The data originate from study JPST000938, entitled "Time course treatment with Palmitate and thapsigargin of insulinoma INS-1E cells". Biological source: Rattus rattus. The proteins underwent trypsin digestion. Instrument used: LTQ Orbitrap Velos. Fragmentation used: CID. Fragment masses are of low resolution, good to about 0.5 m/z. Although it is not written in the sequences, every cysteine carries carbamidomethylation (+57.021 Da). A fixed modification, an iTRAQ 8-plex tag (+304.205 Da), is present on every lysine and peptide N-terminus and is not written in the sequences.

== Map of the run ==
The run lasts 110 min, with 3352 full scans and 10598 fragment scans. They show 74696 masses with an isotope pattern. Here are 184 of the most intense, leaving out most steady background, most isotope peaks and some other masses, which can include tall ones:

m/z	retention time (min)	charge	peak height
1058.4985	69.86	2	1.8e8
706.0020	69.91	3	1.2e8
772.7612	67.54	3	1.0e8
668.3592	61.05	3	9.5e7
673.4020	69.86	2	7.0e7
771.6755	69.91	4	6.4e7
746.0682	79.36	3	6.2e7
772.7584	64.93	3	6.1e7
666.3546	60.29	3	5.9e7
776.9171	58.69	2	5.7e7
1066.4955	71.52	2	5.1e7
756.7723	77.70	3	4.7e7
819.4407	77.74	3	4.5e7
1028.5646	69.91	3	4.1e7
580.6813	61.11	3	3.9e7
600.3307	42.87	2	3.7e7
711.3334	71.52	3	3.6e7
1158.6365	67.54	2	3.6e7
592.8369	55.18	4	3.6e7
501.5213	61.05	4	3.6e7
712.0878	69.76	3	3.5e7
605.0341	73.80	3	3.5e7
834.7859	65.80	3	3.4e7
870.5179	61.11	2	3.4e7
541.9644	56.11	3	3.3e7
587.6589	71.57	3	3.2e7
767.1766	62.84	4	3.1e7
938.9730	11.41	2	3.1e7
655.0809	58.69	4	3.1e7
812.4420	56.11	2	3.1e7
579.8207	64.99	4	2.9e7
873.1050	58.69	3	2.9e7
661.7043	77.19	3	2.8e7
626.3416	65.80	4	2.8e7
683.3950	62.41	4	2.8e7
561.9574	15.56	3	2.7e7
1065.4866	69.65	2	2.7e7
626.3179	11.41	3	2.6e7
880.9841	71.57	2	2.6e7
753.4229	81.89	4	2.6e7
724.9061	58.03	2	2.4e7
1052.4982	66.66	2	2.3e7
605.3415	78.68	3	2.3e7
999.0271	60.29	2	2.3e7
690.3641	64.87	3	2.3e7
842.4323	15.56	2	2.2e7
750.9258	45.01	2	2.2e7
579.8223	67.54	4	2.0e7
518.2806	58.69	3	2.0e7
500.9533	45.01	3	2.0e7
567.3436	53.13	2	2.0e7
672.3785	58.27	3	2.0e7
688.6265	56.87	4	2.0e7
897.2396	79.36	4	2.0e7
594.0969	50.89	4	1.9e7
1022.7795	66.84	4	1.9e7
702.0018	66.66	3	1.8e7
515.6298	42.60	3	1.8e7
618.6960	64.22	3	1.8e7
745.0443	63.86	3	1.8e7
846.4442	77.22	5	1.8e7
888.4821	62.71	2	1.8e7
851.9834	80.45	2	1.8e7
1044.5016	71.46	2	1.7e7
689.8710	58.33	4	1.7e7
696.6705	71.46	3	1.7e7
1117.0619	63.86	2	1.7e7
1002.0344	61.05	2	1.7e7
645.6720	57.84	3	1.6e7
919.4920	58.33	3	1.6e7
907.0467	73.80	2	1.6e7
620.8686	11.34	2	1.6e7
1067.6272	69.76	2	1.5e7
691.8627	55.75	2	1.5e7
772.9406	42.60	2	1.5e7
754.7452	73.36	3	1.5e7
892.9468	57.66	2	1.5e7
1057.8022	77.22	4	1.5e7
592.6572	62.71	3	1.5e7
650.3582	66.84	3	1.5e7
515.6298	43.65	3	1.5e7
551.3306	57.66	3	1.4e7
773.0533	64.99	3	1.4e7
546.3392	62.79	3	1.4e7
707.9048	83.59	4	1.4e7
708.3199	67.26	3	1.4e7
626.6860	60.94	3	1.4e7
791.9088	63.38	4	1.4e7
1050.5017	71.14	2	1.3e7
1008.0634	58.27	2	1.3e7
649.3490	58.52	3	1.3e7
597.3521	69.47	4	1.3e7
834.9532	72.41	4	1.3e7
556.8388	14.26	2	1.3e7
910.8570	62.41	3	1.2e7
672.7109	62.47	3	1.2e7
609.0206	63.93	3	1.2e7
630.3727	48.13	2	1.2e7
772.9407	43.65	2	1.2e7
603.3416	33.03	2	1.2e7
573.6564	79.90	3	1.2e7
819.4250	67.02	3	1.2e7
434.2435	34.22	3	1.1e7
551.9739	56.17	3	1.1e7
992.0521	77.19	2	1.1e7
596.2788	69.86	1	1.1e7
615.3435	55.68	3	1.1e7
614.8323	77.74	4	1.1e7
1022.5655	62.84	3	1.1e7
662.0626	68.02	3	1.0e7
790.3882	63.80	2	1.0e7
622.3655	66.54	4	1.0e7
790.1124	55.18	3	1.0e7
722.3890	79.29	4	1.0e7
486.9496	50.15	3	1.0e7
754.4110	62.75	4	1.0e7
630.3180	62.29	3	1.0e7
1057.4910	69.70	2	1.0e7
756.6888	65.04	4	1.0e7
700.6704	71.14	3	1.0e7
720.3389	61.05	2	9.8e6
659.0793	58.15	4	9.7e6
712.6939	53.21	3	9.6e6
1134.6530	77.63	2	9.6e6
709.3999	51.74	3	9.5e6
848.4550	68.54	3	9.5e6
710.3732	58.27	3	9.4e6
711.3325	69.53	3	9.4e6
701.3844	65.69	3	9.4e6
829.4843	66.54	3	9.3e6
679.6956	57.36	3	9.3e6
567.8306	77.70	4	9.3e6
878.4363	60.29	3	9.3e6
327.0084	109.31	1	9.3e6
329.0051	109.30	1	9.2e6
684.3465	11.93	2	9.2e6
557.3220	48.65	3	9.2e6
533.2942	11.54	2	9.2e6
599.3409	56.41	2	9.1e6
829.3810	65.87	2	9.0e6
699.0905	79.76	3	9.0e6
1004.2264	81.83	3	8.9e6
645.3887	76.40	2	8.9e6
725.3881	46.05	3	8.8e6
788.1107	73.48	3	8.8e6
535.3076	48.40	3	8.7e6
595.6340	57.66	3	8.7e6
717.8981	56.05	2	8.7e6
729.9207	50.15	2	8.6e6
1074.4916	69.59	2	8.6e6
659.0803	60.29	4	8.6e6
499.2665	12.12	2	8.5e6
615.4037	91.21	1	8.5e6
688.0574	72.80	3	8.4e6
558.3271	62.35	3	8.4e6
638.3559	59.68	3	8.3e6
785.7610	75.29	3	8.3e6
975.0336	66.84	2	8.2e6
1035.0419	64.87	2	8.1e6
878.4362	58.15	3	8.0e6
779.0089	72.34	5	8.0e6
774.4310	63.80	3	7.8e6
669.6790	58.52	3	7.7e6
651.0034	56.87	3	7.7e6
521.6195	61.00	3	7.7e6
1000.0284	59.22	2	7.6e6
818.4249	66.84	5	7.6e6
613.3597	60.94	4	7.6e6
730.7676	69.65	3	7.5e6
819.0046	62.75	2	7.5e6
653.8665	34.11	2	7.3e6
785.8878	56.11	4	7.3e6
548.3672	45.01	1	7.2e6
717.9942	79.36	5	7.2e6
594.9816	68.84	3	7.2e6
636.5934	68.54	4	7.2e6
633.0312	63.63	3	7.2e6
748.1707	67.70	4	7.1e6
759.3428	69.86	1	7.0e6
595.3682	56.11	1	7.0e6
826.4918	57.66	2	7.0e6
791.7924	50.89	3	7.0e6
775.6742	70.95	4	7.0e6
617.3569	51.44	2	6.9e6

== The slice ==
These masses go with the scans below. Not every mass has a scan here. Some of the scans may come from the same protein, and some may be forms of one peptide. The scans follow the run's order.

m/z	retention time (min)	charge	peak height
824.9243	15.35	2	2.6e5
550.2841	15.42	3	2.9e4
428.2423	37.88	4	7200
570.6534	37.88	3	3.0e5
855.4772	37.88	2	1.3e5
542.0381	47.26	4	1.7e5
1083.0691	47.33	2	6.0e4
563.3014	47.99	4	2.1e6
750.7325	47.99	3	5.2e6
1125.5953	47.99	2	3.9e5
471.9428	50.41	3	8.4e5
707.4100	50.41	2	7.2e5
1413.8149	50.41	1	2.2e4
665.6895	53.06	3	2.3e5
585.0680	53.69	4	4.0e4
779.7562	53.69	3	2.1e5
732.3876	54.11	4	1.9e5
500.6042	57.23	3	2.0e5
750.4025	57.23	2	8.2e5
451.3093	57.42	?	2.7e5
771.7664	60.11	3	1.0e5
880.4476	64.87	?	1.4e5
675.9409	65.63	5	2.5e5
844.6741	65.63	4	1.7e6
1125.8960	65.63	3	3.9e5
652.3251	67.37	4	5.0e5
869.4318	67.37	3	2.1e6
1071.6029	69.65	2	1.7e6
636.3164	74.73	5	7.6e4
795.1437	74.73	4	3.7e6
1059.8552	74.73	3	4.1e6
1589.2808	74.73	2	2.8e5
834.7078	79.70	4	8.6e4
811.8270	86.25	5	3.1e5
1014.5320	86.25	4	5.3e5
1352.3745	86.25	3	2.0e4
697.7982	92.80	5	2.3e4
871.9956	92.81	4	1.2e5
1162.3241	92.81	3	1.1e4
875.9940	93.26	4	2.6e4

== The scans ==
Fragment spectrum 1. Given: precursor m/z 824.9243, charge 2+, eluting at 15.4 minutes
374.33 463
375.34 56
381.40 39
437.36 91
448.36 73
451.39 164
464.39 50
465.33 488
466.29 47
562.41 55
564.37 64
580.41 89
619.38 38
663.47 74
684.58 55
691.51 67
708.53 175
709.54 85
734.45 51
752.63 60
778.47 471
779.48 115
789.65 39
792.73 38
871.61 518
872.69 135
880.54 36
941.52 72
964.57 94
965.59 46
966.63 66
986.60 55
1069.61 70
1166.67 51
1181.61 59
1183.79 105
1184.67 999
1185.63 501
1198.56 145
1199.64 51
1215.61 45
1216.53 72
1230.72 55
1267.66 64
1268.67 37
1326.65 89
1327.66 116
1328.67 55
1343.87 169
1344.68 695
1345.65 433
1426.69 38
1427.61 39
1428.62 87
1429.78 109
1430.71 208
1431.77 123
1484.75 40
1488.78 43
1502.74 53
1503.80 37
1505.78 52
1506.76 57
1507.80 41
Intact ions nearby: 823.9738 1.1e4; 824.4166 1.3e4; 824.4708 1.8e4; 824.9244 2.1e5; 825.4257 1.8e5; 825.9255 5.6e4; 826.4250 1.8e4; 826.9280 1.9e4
Best hit: CPTDYQEK
P(correct): 99%
Interpreted peaks: 1184.67: y7 | 871.61: y4 | 1185.63: y7 isotope | 465.33: b1 | 778.47: b4 | 708.53: y3 | 451.39: y1 | 1198.56: b7 | 872.69: y4 isotope | 779.48: b4 isotope | 437.36: a1 | 580.41: y2 | 709.54: y3 isotope | 663.47: b3 | 941.52: b5 | 691.51: y3-NH3 | 1181.61: b7-NH3 | 986.60: y5 | 1166.67: y7-H2O | 1199.64: b7 isotope | 466.29: b1 isotope

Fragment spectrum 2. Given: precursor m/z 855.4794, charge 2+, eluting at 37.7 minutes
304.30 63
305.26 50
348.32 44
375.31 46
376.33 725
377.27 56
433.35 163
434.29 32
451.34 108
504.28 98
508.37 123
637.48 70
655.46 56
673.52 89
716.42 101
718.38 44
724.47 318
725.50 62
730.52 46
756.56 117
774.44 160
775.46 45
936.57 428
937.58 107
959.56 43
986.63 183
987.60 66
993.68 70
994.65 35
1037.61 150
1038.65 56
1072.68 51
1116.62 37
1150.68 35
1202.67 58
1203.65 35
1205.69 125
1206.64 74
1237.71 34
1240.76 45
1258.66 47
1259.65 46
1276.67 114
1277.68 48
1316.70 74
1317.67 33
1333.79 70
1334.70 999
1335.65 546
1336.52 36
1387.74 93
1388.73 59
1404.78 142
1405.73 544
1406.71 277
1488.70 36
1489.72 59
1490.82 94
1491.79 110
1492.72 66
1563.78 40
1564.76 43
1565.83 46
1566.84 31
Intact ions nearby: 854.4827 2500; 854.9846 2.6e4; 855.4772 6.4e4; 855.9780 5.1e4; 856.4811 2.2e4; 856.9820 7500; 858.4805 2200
Best hit: APSLTPDSEGK
P(correct): 99%
Interpreted peaks: 1334.70: y10 | 376.33: b1 | 1335.65: y10 isotope | 936.57: y6 | 724.47: y4 | 986.63: b7 | 433.35: y1-H2O | 774.44: b5 | 1037.61: y7 | 508.37: y2 | 756.56: b5-H2O | 451.34: y1 | 937.58: y6 isotope | 673.52: b4 | 1316.70: y10-H2O | 637.48: y3 | 987.60: b7 isotope | 725.50: y4 isotope | 1202.67: b9 | 655.46: b4-H2O | 377.27: b1 isotope | 1038.65: y7 isotope | 1259.65: b10 | 775.46: b5 isotope | 348.32: a1 | 1150.68: y8 | 1203.65: b9 isotope | 1237.71: y9

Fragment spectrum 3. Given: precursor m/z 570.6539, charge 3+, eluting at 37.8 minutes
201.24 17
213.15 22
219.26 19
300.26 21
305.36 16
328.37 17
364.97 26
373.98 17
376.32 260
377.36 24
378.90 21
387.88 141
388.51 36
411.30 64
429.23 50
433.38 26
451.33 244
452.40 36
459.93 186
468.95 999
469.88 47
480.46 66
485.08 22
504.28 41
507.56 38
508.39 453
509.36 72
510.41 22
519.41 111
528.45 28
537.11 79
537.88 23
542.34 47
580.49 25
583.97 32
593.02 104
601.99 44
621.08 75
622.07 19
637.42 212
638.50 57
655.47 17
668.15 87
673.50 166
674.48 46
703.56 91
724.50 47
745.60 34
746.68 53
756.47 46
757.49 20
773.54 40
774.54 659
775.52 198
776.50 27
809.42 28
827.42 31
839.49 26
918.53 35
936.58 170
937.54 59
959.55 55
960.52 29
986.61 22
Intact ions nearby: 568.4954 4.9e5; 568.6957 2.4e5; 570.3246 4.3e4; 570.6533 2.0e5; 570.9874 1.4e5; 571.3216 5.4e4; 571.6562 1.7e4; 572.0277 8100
The same neutral mass as scan 2, at another charge and at about the same time. Shared peaks include that scan's b4, b5, b7, y1, y2, y3, y4 and y6.
Best hit: APSLTPDSEGK
P(correct): 99%
Interpreted peaks: 468.95: y6^2+ | 774.54: b5 | 508.39: y2 | 376.32: b1 | 451.33: y1 | 637.42: y3 | 775.52: b5 isotope | 459.93: y6-H2O^2+ | 936.58: y6 | 673.50: b4 | 387.88: b5^2+ | 519.41: y7^2+ | 593.02: b9-H2O^2+ | 668.15: y10^2+ | 509.36: y2 isotope | 937.54: y6 isotope | 638.50: y3 isotope | 542.34: b3-H2O | 724.50: y4 | 674.48: b4 isotope | 756.47: b5-H2O | 601.99: b9^2+ | 452.40: y1 isotope | 918.53: y6-H2O | 433.38: y1-H2O | 839.49: y5 | 377.36: b1 isotope | 986.61: b7 | 757.49: b5-H2O isotope

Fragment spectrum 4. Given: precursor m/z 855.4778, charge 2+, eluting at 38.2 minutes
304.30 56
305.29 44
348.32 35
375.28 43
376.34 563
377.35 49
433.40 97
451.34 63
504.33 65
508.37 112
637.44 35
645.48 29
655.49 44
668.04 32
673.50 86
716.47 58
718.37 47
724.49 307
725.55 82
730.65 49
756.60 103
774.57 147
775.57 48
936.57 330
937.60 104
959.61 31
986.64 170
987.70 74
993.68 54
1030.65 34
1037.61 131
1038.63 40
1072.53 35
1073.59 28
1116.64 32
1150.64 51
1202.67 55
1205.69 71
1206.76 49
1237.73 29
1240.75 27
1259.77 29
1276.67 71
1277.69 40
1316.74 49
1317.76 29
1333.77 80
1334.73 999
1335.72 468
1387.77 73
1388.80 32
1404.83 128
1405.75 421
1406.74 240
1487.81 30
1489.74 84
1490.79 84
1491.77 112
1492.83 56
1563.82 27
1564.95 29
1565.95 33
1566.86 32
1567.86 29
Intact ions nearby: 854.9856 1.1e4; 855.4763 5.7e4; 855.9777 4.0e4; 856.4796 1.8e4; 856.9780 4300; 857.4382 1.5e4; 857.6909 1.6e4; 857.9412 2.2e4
The same neutral mass as scan 3, in a different charge state and at about the same time. Shared peaks include that scan's b5, b7, y1, y2, y3, y4, y6 and y10^2+.
Best hit: APSLTPDSEGK
P(correct): 99%
Interpreted peaks: 1334.73: y10 | 376.34: b1 | 1335.72: y10 isotope | 936.57: y6 | 724.49: y4 | 986.64: b7 | 774.57: b5 | 1037.61: y7 | 508.37: y2 | 937.60: y6 isotope | 756.60: b5-H2O | 433.40: y1-H2O | 673.50: b4 | 725.55: y4 isotope | 987.70: b7 isotope | 451.34: y1 | 1202.67: b9 | 1150.64: y8 | 1316.74: y10-H2O | 377.35: b1 isotope | 775.57: b5 isotope | 655.49: b4-H2O | 1038.63: y7 isotope | 348.32: a1 | 637.44: y3 | 668.04: y10^2+ | 1259.77: b10 | 1237.73: y9 | 645.48: a4

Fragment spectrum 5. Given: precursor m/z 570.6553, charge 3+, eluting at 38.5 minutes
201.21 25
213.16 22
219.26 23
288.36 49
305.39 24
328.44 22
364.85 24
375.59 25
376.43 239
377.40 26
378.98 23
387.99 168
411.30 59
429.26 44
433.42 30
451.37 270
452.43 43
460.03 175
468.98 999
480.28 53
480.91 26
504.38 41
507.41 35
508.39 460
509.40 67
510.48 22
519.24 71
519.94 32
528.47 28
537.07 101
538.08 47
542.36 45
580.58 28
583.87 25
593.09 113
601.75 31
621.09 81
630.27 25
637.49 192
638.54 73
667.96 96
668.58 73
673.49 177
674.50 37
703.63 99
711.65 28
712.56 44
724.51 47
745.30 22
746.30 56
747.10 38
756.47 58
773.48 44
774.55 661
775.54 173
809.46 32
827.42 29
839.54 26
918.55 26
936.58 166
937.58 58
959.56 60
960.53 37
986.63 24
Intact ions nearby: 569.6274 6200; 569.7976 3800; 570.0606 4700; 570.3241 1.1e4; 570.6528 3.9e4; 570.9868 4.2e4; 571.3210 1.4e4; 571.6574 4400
Same neutral mass as scan 2, in a different charge state. Shared peaks include scan 2's b4, b5, b7, y1, y2, y3, y4 and y6.
Best hit: APSLTPDSEGK
P(correct): 99%
Interpreted peaks: 468.98: y6^2+ | 774.55: b5 | 508.39: y2 | 451.37: y1 | 376.43: b1 | 637.49: y3 | 673.49: b4 | 460.03: y6-H2O^2+ | 775.54: b5 isotope | 387.99: b5^2+ | 936.58: y6 | 593.09: b9-H2O^2+ | 667.96: y10^2+ | 638.54: y3 isotope | 509.40: y2 isotope | 937.58: y6 isotope | 724.51: y4 | 542.36: b3-H2O | 452.43: y1 isotope | 674.50: b4 isotope | 433.42: y1-H2O | 839.54: y5 | 377.40: b1 isotope | 986.63: b7

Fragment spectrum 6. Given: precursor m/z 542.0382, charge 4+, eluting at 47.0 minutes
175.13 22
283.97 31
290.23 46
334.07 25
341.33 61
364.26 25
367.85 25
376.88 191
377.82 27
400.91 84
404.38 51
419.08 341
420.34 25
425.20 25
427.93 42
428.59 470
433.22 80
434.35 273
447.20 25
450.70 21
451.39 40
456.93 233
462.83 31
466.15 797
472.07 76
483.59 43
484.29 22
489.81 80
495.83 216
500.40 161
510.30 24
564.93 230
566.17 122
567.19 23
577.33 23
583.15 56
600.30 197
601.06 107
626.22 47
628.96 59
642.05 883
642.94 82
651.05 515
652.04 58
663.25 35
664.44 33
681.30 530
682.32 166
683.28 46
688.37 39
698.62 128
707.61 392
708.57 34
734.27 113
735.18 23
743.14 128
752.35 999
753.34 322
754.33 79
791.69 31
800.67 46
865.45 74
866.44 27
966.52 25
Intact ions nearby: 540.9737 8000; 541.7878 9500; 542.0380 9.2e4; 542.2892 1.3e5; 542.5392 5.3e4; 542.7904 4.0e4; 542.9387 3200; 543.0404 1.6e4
Best hit: VKYEATIADM(ox)EDR
P(correct): 99%
Interpreted peaks: 752.35: y6 | 642.05: b6-H2O^2+ | 681.30: y5 | 651.05: b6^2+ | 707.61: b7^2+ | 419.08: y3 | 753.34: y6 isotope | 564.93: b4^2+ | 600.30: b5^2+ | 376.88: y6^2+ | 682.32: y5 isotope | 500.40: b3^2+ | 743.14: b8^2+ | 698.62: b7-H2O^2+ | 734.27: b8-H2O^2+ or y6-H2O | 433.22: y7^2+ | 865.45: y7 | 404.38: b1 | 290.23: y2 | 800.67: b9^2+ | 663.25: y5-H2O | 866.44: y7 isotope | 966.52: y8 | 175.13: y1

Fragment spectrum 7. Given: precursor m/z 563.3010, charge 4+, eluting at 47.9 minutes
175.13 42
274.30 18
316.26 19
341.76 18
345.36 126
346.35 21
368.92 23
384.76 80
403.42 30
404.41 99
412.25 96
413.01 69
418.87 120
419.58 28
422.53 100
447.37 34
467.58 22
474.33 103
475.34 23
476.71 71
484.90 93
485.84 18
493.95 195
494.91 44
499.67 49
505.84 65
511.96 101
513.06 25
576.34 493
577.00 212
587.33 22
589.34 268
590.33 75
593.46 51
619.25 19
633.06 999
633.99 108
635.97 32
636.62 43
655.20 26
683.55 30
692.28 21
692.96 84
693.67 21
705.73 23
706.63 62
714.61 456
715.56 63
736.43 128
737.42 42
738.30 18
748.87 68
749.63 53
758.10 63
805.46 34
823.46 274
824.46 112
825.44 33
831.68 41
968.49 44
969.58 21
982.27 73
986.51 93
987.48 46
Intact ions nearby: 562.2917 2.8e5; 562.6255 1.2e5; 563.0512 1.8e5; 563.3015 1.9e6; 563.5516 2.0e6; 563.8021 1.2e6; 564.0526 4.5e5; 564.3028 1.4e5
Best hit: VKGEEIYSM(ox)DEGIR
P(correct): 99%
Interpreted peaks: 633.06: b6^2+ | 576.34: b5^2+ | 714.61: b7^2+ | 823.46: y7 | 589.34: y5 | 493.95: y8^2+ | 736.43: y6 | 345.36: y3 | 418.87: b2^2+ | 824.46: y7 isotope | 474.33: y4 | 511.96: b4^2+ | 404.41: b1 | 412.25: y7^2+ | 986.51: y8 | 484.90: y8-H2O^2+ | 590.33: y5 isotope | 982.27: b12^2+ | 758.10: b8^2+ | 987.48: y8 isotope | 968.49: y8-H2O | 737.42: y6 isotope | 175.13: y1 | 831.68: b9^2+ | 805.46: y7-H2O | 447.37: b3^2+ | 475.34: y4 isotope | 969.58: y8-H2O isotope

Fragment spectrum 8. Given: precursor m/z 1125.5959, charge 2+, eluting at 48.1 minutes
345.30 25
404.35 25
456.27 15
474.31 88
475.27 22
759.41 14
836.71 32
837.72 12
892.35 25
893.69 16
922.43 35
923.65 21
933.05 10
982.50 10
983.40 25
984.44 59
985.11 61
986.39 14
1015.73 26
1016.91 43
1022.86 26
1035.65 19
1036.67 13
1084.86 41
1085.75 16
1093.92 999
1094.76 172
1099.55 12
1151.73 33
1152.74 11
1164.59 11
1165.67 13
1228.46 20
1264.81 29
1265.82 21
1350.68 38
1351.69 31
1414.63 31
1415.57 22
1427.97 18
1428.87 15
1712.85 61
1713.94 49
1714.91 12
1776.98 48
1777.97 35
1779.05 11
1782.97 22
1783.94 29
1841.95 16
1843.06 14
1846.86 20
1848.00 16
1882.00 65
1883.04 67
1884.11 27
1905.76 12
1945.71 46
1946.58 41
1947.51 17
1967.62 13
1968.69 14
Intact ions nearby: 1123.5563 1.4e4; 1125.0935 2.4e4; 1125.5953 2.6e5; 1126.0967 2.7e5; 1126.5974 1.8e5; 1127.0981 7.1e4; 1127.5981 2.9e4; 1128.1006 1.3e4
The same neutral mass as scan 7, at another charge and at about the same time. Recurring here: that scan's b1, y3 and y4.
Best hit: VKGEEIYSM(ox)DEGIR
P(correct): 90%
Interpreted peaks: 474.31: y4 | 1776.98: b10 | 1777.97: b10 isotope | 1151.73: b5 | 836.71: b2 | 1414.63: y12 | 1264.81: b6 | 1022.86: b4 | 404.35: b1 | 345.30: y3 | 475.27: y4 isotope | 1415.57: y12 isotope | 1265.82: b6 isotope | 893.69: b3 | 837.72: b2 isotope | 1152.74: b5 isotope

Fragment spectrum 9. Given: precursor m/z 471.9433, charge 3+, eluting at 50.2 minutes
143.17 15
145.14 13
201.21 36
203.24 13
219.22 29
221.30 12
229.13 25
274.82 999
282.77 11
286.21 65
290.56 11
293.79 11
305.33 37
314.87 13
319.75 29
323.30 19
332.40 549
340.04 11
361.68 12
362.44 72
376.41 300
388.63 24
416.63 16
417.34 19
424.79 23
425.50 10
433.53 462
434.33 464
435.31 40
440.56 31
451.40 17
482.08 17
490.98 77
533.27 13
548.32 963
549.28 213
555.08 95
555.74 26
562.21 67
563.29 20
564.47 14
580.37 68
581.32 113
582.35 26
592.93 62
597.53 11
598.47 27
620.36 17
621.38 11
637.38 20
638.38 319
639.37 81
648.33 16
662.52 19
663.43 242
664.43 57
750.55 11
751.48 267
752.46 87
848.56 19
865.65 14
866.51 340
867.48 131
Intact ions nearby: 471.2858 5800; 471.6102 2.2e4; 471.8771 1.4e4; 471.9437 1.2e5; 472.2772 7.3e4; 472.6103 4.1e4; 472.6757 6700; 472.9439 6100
Best hit: EFGIDPK
P(correct): 99%
Interpreted peaks: 274.82: y2^2+ | 548.32: y2 | 332.40: y3^2+ | 434.33: b1 | 433.53: b5^2+ | 866.51: b5 | 638.38: b3 | 376.41: b4^2+ | 751.48: b4 | 663.43: y3 | 549.28: y2 isotope | 867.48: b5 isotope | 581.32: b2 | 752.46: b4 isotope | 639.37: b3 isotope | 490.98: y6^2+ | 664.43: y3 isotope | 435.31: b1 isotope | 582.35: b2 isotope | 388.63: y4^2+ | 424.79: b5-H2O^2+

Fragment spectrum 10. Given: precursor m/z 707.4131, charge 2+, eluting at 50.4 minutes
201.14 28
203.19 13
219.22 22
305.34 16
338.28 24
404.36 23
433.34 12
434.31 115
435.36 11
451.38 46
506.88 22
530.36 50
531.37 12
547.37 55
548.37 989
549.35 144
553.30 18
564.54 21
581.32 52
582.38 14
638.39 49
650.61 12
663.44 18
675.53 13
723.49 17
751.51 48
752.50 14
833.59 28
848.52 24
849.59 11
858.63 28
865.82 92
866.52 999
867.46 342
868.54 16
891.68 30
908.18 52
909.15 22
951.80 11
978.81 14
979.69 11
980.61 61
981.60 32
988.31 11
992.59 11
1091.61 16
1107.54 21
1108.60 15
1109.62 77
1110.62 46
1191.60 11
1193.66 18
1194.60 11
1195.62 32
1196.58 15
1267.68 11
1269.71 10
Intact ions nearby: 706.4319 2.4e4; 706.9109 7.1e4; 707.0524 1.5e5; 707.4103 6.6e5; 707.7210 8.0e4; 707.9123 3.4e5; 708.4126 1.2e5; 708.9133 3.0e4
Same neutral mass as scan 9, in a different charge state and at about the same time. The peaks in common include that scan's b1, b2, b3, b4, b5, y2 and y3.
Best hit: EFGIDPK
P(correct): 99%
Interpreted peaks: 866.52: b5 | 548.37: y2 | 867.46: b5 isotope | 549.35: y2 isotope | 434.31: b1 | 980.61: y6 | 581.32: b2 | 530.36: y2-H2O | 638.39: b3 | 751.51: b4 | 451.38: y1 | 981.60: y6 isotope | 833.59: y5 | 848.52: b5-H2O | 663.44: y3 | 752.50: b4 isotope | 582.38: b2 isotope | 849.59: b5-H2O isotope | 435.36: b1 isotope

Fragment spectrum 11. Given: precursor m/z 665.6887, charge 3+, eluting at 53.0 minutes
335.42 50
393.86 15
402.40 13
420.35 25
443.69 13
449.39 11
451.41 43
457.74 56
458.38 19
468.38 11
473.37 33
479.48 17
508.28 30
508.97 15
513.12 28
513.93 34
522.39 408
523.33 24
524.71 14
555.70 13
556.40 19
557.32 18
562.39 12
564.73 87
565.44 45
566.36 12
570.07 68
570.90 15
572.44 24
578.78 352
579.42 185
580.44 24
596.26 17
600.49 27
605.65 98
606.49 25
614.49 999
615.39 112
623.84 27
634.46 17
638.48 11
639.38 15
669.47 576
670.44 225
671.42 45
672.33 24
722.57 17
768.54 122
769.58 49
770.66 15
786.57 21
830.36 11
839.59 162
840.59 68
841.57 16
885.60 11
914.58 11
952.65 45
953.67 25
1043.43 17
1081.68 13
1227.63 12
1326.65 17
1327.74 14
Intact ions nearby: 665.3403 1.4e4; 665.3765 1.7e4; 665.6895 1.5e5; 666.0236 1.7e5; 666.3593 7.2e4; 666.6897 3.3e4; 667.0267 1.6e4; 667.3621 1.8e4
Best hit: DHDNQEIAVPVANLR
P(correct): 99%
Interpreted peaks: 614.49: b8^2+ | 669.47: y6 | 522.39: b6^2+ | 578.78: b7^2+ | 670.44: y6 isotope | 839.59: y8 | 768.54: y7 | 605.65: y11^2+ or b8-H2O^2+ | 840.59: y8 isotope | 457.74: b5^2+ | 335.42: y6^2+ | 769.58: y7 isotope | 952.65: y9 | 473.37: y4 | 953.67: y9 isotope | 572.44: y5 | 786.57: b4 | 1081.68: y10 | 1227.63: b8

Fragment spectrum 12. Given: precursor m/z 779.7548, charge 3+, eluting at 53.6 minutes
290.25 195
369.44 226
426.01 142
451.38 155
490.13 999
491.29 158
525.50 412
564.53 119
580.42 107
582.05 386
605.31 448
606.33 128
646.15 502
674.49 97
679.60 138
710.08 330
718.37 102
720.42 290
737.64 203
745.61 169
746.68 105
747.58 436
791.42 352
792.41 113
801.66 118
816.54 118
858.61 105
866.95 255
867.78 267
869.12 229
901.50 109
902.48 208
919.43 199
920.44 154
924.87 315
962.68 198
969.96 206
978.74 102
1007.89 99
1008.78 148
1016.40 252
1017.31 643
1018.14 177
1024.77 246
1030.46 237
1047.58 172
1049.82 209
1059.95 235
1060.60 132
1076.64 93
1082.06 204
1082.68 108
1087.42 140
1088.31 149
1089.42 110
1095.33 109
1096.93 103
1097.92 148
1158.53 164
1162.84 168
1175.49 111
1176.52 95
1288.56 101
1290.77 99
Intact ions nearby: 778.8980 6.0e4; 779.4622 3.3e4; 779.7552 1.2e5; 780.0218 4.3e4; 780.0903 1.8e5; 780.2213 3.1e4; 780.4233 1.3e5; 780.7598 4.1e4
Best hit: KIQALQQQADDAEDR
P(correct): 99%
Interpreted peaks: 490.13: b3^2+ or y4 | 646.15: b6^2+ | 605.31: y5 | 525.50: b4^2+ | 582.05: b5^2+ | 791.42: y7 | 710.08: b7^2+ | 924.87: b11^2+ | 720.42: y6 | 1024.77: b13^2+ | 1030.46: y9-NH3 | 369.44: b1^2+ | 1049.82: b4 | 902.48: y8-NH3 | 737.64: b1 | 919.43: y8 | 290.25: y2 | 1047.58: y9 | 1162.84: b5 | 1158.53: y10-NH3 | 426.01: b2^2+ | 606.33: y5 isotope | 792.41: y7 isotope | 1175.49: y10 | 901.50: y8-H2O | 978.74: b3 | 1288.56: y11 | 1176.52: y10 isotope

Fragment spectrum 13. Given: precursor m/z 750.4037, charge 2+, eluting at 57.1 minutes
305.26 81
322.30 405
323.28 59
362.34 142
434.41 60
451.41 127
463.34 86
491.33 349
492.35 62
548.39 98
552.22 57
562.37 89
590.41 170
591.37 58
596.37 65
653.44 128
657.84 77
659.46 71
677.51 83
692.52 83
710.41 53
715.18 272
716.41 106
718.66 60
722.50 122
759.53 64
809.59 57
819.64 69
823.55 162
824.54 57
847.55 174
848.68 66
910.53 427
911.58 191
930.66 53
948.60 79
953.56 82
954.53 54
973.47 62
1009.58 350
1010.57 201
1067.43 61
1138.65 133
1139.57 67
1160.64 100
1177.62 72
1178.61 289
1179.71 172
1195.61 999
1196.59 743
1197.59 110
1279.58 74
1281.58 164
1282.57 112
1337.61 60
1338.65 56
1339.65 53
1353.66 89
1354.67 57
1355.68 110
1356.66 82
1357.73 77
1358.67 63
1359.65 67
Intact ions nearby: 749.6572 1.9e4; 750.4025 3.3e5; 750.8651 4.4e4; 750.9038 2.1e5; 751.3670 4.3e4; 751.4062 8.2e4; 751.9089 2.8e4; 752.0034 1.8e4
Best hit: GEVSGLTTEFR
P(correct): 99%
Interpreted peaks: 910.53: y8 | 322.30: y2 | 1009.58: y9 | 491.33: b2 | 1178.61: b9 | 1010.57: y9 isotope | 911.58: y8 isotope | 847.55: b6 | 1179.71: b9 isotope | 590.41: b3 | 823.55: y7 | 362.34: b1 | 1138.65: y10 | 653.44: y5 | 451.41: y3 | 1160.64: b9-H2O | 562.37: a3 | 463.34: a2 | 677.51: b4 | 305.26: y2-NH3 | 948.60: b7 | 659.46: b4-H2O | 819.64: a6 | 1139.57: y10 isotope | 848.68: b6 isotope | 492.35: b2 isotope | 434.41: y3-NH3 | 591.37: b3 isotope | 824.54: y7 isotope | 552.22: y4 | 930.66: b7-H2O

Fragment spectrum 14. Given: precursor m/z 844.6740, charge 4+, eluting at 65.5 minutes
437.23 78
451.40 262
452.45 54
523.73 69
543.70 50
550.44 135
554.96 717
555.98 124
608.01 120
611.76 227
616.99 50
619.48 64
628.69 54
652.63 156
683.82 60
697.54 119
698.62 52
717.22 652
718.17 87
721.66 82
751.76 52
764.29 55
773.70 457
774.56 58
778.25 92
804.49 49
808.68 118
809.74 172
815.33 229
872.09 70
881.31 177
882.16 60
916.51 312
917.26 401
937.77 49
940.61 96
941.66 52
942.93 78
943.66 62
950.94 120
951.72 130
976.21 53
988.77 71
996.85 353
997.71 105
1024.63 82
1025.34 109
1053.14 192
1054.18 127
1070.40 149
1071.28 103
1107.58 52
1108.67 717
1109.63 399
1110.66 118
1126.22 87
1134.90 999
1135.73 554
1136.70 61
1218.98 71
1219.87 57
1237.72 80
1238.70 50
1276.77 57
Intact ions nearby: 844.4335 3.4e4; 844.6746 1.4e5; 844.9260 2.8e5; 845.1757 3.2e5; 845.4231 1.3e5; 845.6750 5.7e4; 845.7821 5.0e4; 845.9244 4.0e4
Best hit: AYHEQLSVAEITNACFEPAN(deam)QM(ox)VK
P(correct): 70%
Could also be: AYHEQLSVAEITNACFEPANQ(deam)M(ox)VK - 10%; AYHEQLSVAEITN(deam)ACFEPANQM(ox)VK - 10%
These differ only in where the modification sits.
Interpreted peaks, taking the likeliest candidate: 1134.90: b17^2+ | 554.96: y7^2+ | 1108.67: y7 | 717.22: b10^2+ | 773.70: b11^2+ | 1109.63: y7 isotope | 996.85: b15^2+ | 451.40: y1 | 881.31: b13^2+ | 652.63: b9^2+ | 1070.40: b16^2+ | 550.44: y2 | 697.54: y3 | 940.61: y5 | 1237.72: y8 | 872.09: b13-H2O^2+ | 619.48: y8^2+ | 452.45: y1 isotope | 698.62: y3 isotope | 941.66: y5 isotope | 1238.70: y8 isotope | 616.99: b8^2+

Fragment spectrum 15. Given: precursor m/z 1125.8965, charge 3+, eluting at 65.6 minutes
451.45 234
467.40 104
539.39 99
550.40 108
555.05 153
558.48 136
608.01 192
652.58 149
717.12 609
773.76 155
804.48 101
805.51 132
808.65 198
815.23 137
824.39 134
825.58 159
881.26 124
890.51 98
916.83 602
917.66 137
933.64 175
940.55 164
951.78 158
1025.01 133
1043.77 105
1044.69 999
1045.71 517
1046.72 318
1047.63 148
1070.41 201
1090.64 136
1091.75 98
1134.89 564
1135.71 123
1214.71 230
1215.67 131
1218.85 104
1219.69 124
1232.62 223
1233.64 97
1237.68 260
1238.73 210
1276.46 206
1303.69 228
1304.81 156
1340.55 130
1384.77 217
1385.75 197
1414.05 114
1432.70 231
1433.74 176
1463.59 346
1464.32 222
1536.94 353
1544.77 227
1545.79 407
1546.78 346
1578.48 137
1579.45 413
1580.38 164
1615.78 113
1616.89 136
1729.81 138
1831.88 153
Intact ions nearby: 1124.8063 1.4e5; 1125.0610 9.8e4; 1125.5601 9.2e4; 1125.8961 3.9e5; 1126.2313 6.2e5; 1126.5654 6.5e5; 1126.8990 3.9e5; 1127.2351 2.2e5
Best hit: AYHEQLSVAEITNACFEPAN(deam)QM(ox)VK
P(correct): 98%
Interpreted peaks: 717.12: b10^2+ | 916.83: b14^2+ | 1134.89: b17^2+ | 1545.79: b11 | 1463.59: b23^2+ | 1546.78: b11 isotope | 1237.68: y8 | 451.45: y1 | 1432.70: b10 | 1214.71: b8-H2O | 1303.69: b9 | 1544.77: y10 | 1232.62: b8 | 1384.77: y9 | 1238.73: y8 isotope | 1276.46: b20^2+ | 1070.41: b16^2+ | 1385.75: y9 isotope | 1433.74: b10 isotope | 933.64: b5 | 940.55: y5 | 825.58: y4 | 1304.81: b9 isotope | 773.76: b11^2+ | 1831.88: b14 | 555.05: y7^2+ | 652.58: b9^2+ | 1729.81: y12 | 1090.64: y7-H2O | 1616.89: y11 isotope | 824.39: b12^2+ | 805.51: b4 | 1340.55: b21^2+ | 881.26: b13^2+ | 1219.69: y8-H2O | 1414.05: b22^2+ | 1615.78: y11 | 550.40: y2 | 1218.85: b19^2+ | 467.40: b5^2+ | 539.39: b2 | 1091.75: y7-H2O isotope | 1233.64: b8 isotope

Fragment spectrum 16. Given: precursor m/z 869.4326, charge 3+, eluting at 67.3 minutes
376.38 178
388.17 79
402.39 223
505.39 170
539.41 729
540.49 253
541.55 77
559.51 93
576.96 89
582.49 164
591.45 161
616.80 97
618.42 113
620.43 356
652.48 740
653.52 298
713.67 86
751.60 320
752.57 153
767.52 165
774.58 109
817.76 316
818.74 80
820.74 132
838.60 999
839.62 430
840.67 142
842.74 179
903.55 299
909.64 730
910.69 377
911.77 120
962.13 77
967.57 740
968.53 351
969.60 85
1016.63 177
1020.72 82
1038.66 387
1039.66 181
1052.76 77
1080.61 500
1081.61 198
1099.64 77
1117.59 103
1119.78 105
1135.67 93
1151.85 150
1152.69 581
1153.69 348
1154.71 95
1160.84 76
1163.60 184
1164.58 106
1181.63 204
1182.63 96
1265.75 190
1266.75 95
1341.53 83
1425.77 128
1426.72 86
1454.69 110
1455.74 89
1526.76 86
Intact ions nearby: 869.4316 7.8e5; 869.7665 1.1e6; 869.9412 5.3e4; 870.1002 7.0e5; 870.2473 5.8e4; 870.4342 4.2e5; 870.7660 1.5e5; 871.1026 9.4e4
Best hit: AEDM(ox)AELTCLNEASVLHNLR
P(correct): 99%
Interpreted peaks: 838.60: y7 | 652.48: y5 | 967.57: b6 | 909.64: y8 | 539.41: y4 | 1152.69: y10 | 1080.61: b7 | 839.62: y7 isotope | 1038.66: y9 | 910.69: y8 isotope | 620.43: b3 | 968.53: b6 isotope | 1153.69: y10 isotope | 751.60: y6 | 653.52: y5 isotope | 540.49: y4 isotope | 402.39: y3 | 1181.63: b8 | 1081.61: b7 isotope | 1265.75: y11 | 1163.60: b8-H2O | 1039.66: y9 isotope | 376.38: b1 | 505.39: b2 | 767.52: b4 | 752.57: y6 isotope | 820.74: y14^2+ | 1425.77: y12 | 1454.69: b10 | 1164.58: b8-H2O isotope | 1182.63: b8 isotope | 1266.75: y11 isotope | 1135.67: y10-NH3 | 576.96: y10^2+ | 1455.74: b10 isotope | 713.67: y12^2+ | 1526.76: y13 | 1426.72: y12 isotope | 1020.72: y9-H2O | 1052.76: a7

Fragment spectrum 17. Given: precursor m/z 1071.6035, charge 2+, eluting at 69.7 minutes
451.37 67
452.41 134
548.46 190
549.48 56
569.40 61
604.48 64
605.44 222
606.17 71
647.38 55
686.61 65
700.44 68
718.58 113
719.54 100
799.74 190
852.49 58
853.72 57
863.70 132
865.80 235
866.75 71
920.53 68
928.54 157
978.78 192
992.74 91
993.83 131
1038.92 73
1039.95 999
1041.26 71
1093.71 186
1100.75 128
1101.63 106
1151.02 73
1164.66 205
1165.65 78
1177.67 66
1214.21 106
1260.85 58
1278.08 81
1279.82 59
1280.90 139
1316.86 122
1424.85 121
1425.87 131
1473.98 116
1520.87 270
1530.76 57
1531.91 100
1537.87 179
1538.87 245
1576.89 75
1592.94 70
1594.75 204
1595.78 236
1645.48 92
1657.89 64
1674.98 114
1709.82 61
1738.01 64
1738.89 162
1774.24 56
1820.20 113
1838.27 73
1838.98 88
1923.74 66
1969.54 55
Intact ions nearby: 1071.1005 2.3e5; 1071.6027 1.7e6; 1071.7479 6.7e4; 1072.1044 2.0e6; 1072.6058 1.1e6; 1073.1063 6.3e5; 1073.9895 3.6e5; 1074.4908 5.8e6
Best hit: VM(ox)AGALEGDIFIGPK
P(correct): 50%
Could also be: VM(ox)AGALEGDLFIGPK - 50%
Mass alone cannot separate the I and L versions.
Interpreted peaks, taking the likeliest candidate: 1520.87: y12 | 1595.78: b13 isotope | 865.80: y5 | 605.44: y3 | 1164.66: b9 | 1594.75: b13 | 978.78: y6 | 548.46: y2 | 1093.71: y7 | 1537.87: b12 | 1738.89: y14 | 863.70: b6 | 1425.87: b11 isotope | 1424.85: b11 | 718.58: y4 | 992.74: b7 | 1165.65: b9 isotope | 1576.89: b13-H2O | 866.75: y5 isotope | 700.44: y4-H2O | 451.37: y1 | 604.48: b3-H2O | 1279.82: y9 | 549.48: y2 isotope

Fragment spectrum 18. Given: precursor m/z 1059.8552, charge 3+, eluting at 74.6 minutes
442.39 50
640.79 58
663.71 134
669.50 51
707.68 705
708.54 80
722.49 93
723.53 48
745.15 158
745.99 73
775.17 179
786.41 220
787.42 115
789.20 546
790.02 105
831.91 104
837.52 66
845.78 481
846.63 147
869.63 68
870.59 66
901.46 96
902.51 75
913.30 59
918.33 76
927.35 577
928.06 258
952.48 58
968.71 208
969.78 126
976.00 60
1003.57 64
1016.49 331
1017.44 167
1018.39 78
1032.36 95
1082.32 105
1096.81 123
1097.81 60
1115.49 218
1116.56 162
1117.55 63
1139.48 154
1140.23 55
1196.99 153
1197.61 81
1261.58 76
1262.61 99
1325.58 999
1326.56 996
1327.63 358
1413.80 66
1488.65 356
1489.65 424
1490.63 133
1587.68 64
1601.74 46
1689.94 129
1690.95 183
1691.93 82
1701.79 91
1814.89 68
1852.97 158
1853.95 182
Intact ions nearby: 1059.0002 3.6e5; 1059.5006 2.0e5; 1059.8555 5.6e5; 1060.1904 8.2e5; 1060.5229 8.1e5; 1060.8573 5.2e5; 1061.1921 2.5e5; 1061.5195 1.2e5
Best hit: HGGLSLVQTTDYIYPIVDDPYM(ox)M(ox)GR
P(correct): 99%
Interpreted peaks: 1325.58: y11 | 1326.56: y11 isotope | 707.68: b11^2+ | 927.35: b14^2+ | 789.20: b12^2+ | 845.78: b13^2+ | 1488.65: y12 | 1016.49: y8 | 786.41: y6 | 1115.49: y9 | 968.71: b7 | 1853.95: b14 isotope | 1017.44: y8 isotope | 1116.56: y9 isotope | 745.15: y12^2+ | 1852.97: b14 | 1139.48: b18^2+ | 1196.99: b19^2+ | 1689.94: b13 | 969.78: b7 isotope | 1096.81: b8 or y18-H2O^2+ | 787.42: y6 isotope | 901.46: y7 | 1032.36: b16^2+ | 1197.61: b9 | 869.63: b6 | 1413.80: b11 | 669.50: b4 | 442.39: b1 | 1601.74: y13

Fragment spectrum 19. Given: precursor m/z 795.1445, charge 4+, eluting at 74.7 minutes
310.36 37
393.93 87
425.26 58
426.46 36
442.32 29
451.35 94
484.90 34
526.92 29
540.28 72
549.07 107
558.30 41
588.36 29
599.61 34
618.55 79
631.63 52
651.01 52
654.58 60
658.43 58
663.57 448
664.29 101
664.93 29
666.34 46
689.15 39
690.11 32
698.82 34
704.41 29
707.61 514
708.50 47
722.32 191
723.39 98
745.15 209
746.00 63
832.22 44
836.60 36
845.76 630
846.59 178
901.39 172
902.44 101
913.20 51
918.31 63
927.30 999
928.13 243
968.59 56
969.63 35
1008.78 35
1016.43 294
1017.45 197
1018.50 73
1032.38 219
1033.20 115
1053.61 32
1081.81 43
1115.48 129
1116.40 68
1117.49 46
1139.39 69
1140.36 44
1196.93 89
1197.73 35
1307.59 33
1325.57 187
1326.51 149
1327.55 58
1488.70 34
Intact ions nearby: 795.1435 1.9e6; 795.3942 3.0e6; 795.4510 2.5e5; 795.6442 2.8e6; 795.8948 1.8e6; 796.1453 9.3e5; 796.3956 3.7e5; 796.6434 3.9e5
Same neutral mass as scan 18, at another charge and at about the same time. Shared peaks include scan 18's b18^2+, b19^2+, y7, y8, y9, y11, y12 and y12^2+.
Best hit: HGGLSLVQTTDYIYPIVDDPYM(ox)M(ox)GR
P(correct): 99%
Interpreted peaks: 927.30: b14^2+ | 845.76: b13^2+ | 707.61: b11^2+ | 663.57: y11^2+ | 1016.43: y8 | 1032.38: b16^2+ or y17-H2O^2+ | 745.15: y12^2+ | 1017.45: y8 isotope | 1325.57: y11 | 901.39: y7 | 1326.51: y11 isotope | 1115.48: y9 | 549.07: b8^2+ | 902.44: y7 isotope | 451.35: y7^2+ | 1196.93: b19^2+ | 393.93: y6^2+ | 1139.39: b18^2+ | 1116.40: y9 isotope | 968.59: b7 | 1081.81: b17^2+ | 558.30: y9^2+ | 689.15: y5 | 969.63: b7 isotope | 484.90: b7^2+ | 1488.70: y12 | 599.61: b9^2+ | 1307.59: y11-H2O | 442.32: b1

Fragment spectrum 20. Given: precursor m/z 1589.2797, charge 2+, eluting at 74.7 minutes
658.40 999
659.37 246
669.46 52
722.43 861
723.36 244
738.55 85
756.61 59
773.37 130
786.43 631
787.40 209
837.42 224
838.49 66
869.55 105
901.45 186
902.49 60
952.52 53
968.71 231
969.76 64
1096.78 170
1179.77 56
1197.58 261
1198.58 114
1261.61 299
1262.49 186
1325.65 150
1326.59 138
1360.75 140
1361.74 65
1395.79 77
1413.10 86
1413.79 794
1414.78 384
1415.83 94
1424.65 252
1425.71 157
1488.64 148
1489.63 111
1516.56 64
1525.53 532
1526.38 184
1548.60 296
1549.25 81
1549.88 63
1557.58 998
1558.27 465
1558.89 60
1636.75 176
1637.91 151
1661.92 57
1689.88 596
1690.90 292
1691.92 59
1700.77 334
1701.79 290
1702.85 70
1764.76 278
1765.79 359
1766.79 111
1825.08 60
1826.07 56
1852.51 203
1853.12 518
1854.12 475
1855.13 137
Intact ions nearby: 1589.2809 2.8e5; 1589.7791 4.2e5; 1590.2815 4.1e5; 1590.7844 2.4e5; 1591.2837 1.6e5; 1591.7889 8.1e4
The same neutral mass as scan 18, in a different charge state and at about the same time. Shared peaks include scan 18's b9, b11, b13, b14, y6, y7, y11 and y12.
Best hit: HGGLSLVQTTDYIYPIVDDPYM(ox)M(ox)GR
P(correct): 99%
Interpreted peaks: 1413.79: b11 | 786.43: y6 | 1689.88: b13 | 1853.12: b14 | 1854.12: b14 isotope | 1414.78: b11 isotope | 1765.79: y14 isotope | 1690.90: b13 isotope | 1764.76: y14 | 1197.58: b9 | 968.71: b7 | 787.40: y6 isotope | 901.45: y7 | 1096.78: b8 | 1325.65: y11 | 1488.64: y12 | 1326.59: y11 isotope | 1198.58: b9 isotope | 1489.63: y12 isotope | 869.55: b6 | 738.55: b5-H2O | 1395.79: b11-H2O | 969.76: b7 isotope | 1558.89: b12-H2O | 1825.08: a14 | 902.49: y7 isotope | 756.61: b5 | 1661.92: a13 | 1179.77: b9-H2O | 669.46: b4

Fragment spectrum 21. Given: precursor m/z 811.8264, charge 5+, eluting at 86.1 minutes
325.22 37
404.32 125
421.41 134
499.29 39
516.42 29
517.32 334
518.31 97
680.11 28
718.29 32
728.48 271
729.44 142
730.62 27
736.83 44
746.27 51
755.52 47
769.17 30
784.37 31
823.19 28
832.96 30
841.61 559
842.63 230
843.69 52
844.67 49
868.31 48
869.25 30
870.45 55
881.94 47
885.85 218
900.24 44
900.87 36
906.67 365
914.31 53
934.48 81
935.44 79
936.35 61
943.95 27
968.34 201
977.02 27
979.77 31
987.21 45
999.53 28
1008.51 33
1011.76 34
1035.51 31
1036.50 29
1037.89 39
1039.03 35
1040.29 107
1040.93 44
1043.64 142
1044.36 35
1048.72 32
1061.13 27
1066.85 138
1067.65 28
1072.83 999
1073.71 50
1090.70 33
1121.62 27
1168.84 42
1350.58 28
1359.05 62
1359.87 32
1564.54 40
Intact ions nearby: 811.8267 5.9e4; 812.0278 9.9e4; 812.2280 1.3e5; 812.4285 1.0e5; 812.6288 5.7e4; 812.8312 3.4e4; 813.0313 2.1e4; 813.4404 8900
Best hit: VIPNLPSEGQPALVEIHSLETLLQHTPEQEEM(ox)R
P(correct): 90%
Interpreted peaks: 841.61: b5 | 517.32: b2 | 728.48: b4 | 842.63: b5 isotope | 729.44: b4 isotope | 421.41: b5^2+ | 404.32: b1 | 1040.29: y27^3+ | 518.31: b2 isotope | 934.48: y7 | 499.29: b2-H2O | 1035.51: y8

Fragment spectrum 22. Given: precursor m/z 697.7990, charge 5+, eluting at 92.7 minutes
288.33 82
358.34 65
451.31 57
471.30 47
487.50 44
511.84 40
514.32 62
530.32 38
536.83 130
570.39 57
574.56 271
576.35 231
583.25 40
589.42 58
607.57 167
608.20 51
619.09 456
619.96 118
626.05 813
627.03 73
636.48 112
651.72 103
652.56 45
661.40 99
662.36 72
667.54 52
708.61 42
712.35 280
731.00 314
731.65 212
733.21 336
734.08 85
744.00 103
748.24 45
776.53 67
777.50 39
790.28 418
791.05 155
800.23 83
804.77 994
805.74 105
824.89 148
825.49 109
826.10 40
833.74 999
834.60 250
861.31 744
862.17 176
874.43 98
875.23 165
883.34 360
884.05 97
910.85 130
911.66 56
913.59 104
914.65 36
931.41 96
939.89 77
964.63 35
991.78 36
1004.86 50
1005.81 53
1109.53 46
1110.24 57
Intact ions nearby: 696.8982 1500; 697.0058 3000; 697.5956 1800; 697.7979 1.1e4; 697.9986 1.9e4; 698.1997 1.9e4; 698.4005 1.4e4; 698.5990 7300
Best hit: EGVKEVPIFLVSNLDPLLHDFPELR
P(correct): 99%
Interpreted peaks: 833.74: y14^2+ | 804.77: b9^2+ | 626.05: b6^2+ | 861.31: b10^2+ | 619.09: y10^2+ | 790.28: y13^2+ | 883.34: y15^2+ | 733.21: y12^2+ | 731.00: b8^2+ | 576.35: b5^2+ | 910.85: b11^2+ | 913.59: y7 | 661.40: y5 | 288.33: y2 | 776.53: y6 | 514.32: y4 | 570.39: y9^2+ | 511.84: b4^2+ | 777.50: y6 isotope | 914.65: y7 isotope

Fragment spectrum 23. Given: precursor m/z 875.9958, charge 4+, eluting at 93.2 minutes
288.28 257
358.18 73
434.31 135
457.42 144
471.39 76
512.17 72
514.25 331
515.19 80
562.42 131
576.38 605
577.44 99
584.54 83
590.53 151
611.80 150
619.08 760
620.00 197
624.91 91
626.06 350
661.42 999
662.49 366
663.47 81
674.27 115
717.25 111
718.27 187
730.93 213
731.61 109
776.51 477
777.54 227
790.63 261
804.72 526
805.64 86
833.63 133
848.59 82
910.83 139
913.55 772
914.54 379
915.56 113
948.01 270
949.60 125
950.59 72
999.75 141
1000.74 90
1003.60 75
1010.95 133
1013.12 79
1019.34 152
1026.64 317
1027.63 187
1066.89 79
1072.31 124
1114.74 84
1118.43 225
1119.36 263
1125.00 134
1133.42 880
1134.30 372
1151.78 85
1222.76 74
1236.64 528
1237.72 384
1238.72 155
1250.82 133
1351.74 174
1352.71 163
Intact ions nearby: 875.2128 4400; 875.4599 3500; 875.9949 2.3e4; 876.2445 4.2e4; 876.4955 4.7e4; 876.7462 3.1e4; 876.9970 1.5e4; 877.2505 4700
Best hit: no reliable match

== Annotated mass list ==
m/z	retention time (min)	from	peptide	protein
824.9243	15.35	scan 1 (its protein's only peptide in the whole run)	CPTDYQEK	Lmbrd2 (rests on one peptide)
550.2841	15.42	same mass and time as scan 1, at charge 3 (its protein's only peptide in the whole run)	CPTDYQEK	Lmbrd2 (rests on one peptide)
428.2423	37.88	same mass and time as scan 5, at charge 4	APSLTPDSEGK	Sec16a
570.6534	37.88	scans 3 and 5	APSLTPDSEGK	Sec16a
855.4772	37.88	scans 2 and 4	APSLTPDSEGK	Sec16a
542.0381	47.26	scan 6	VKYEATIADM(ox)EDR	Myh14
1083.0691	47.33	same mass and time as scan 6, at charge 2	VKYEATIADM(ox)EDR	Myh14
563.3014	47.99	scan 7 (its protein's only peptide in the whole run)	VKGEEIYSM(ox)DEGIR	Ipo9 (rests on one peptide)
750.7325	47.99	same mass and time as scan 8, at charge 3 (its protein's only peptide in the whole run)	VKGEEIYSM(ox)DEGIR	Ipo9 (rests on one peptide)
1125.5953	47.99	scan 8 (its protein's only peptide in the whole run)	VKGEEIYSM(ox)DEGIR	Ipo9 (rests on one peptide)
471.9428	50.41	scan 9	EFGIDPK	Gpi
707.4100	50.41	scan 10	EFGIDPK	Gpi
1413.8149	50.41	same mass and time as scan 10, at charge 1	EFGIDPK	Gpi
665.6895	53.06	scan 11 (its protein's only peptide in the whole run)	DHDNQEIAVPVANLR	Npm3 (rests on one peptide)
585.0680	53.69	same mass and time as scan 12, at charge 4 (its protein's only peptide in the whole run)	KIQALQQQADDAEDR	Tpm4 (rests on one peptide)
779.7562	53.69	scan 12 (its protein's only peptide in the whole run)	KIQALQQQADDAEDR	Tpm4 (rests on one peptide)
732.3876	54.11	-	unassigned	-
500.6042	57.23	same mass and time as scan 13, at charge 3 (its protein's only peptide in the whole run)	GEVSGLTTEFR	Cdkal1 (rests on one peptide)
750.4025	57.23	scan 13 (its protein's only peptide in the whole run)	GEVSGLTTEFR	Cdkal1 (rests on one peptide)
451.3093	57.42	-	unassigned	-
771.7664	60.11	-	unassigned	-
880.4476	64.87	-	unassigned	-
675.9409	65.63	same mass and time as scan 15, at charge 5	AYHEQLSVAEITNACFEPAN(deam)QM(ox)VK	Tuba1a (or a close relative)
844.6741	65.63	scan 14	AYHEQLSVAEITNACFEPAN(deam)QM(ox)VK (site uncertain)	Tuba1a (or a close relative)
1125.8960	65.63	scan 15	AYHEQLSVAEITNACFEPAN(deam)QM(ox)VK	Tuba1a (or a close relative)
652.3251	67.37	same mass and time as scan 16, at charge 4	AEDM(ox)AELTCLNEASVLHNLR	Myh14
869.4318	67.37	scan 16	AEDM(ox)AELTCLNEASVLHNLR	Myh14
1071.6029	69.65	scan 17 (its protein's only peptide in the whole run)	VM(ox)AGALEGDIFIGPK (I or L uncertain)	Actr1a (rests on one peptide)
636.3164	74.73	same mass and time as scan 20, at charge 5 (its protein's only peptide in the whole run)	HGGLSLVQTTDYIYPIVDDPYM(ox)M(ox)GR	Sephs1 (rests on one peptide)
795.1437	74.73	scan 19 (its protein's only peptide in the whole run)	HGGLSLVQTTDYIYPIVDDPYM(ox)M(ox)GR	Sephs1 (rests on one peptide)
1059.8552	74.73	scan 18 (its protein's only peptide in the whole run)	HGGLSLVQTTDYIYPIVDDPYM(ox)M(ox)GR	Sephs1 (rests on one peptide)
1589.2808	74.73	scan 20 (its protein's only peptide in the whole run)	HGGLSLVQTTDYIYPIVDDPYM(ox)M(ox)GR	Sephs1 (rests on one peptide)
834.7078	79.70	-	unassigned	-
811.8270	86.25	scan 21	VIPNLPSEGQPALVEIHSLETLLQHTPEQEEM(ox)R	Sec16a
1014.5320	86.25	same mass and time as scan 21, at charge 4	VIPNLPSEGQPALVEIHSLETLLQHTPEQEEM(ox)R	Sec16a
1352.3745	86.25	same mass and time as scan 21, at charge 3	VIPNLPSEGQPALVEIHSLETLLQHTPEQEEM(ox)R	Sec16a
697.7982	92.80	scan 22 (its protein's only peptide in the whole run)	EGVKEVPIFLVSNLDPLLHDFPELR	Irgm (rests on one peptide)
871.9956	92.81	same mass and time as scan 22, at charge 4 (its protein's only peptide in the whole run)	EGVKEVPIFLVSNLDPLLHDFPELR	Irgm (rests on one peptide)
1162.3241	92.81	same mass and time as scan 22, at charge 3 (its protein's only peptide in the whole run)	EGVKEVPIFLVSNLDPLLHDFPELR	Irgm (rests on one peptide)
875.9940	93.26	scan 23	unassigned	-

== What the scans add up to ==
- Scans 2, 3, 4, 5 and 21: 2 peptides of Protein transport protein sec16 (Sec16a, A0A8I5ZTA3, Rattus norvegicus). These scans cover residues 1466-1498 and 2087-2097 of its 2366 residues.
- Scans 6 and 16: 2 peptides of Myosin heavy chain 14 (Myh14, A0A8I6A9A3, Rattus norvegicus). These scans cover residues 103-122 and 1092-1104 of its 2041 residues.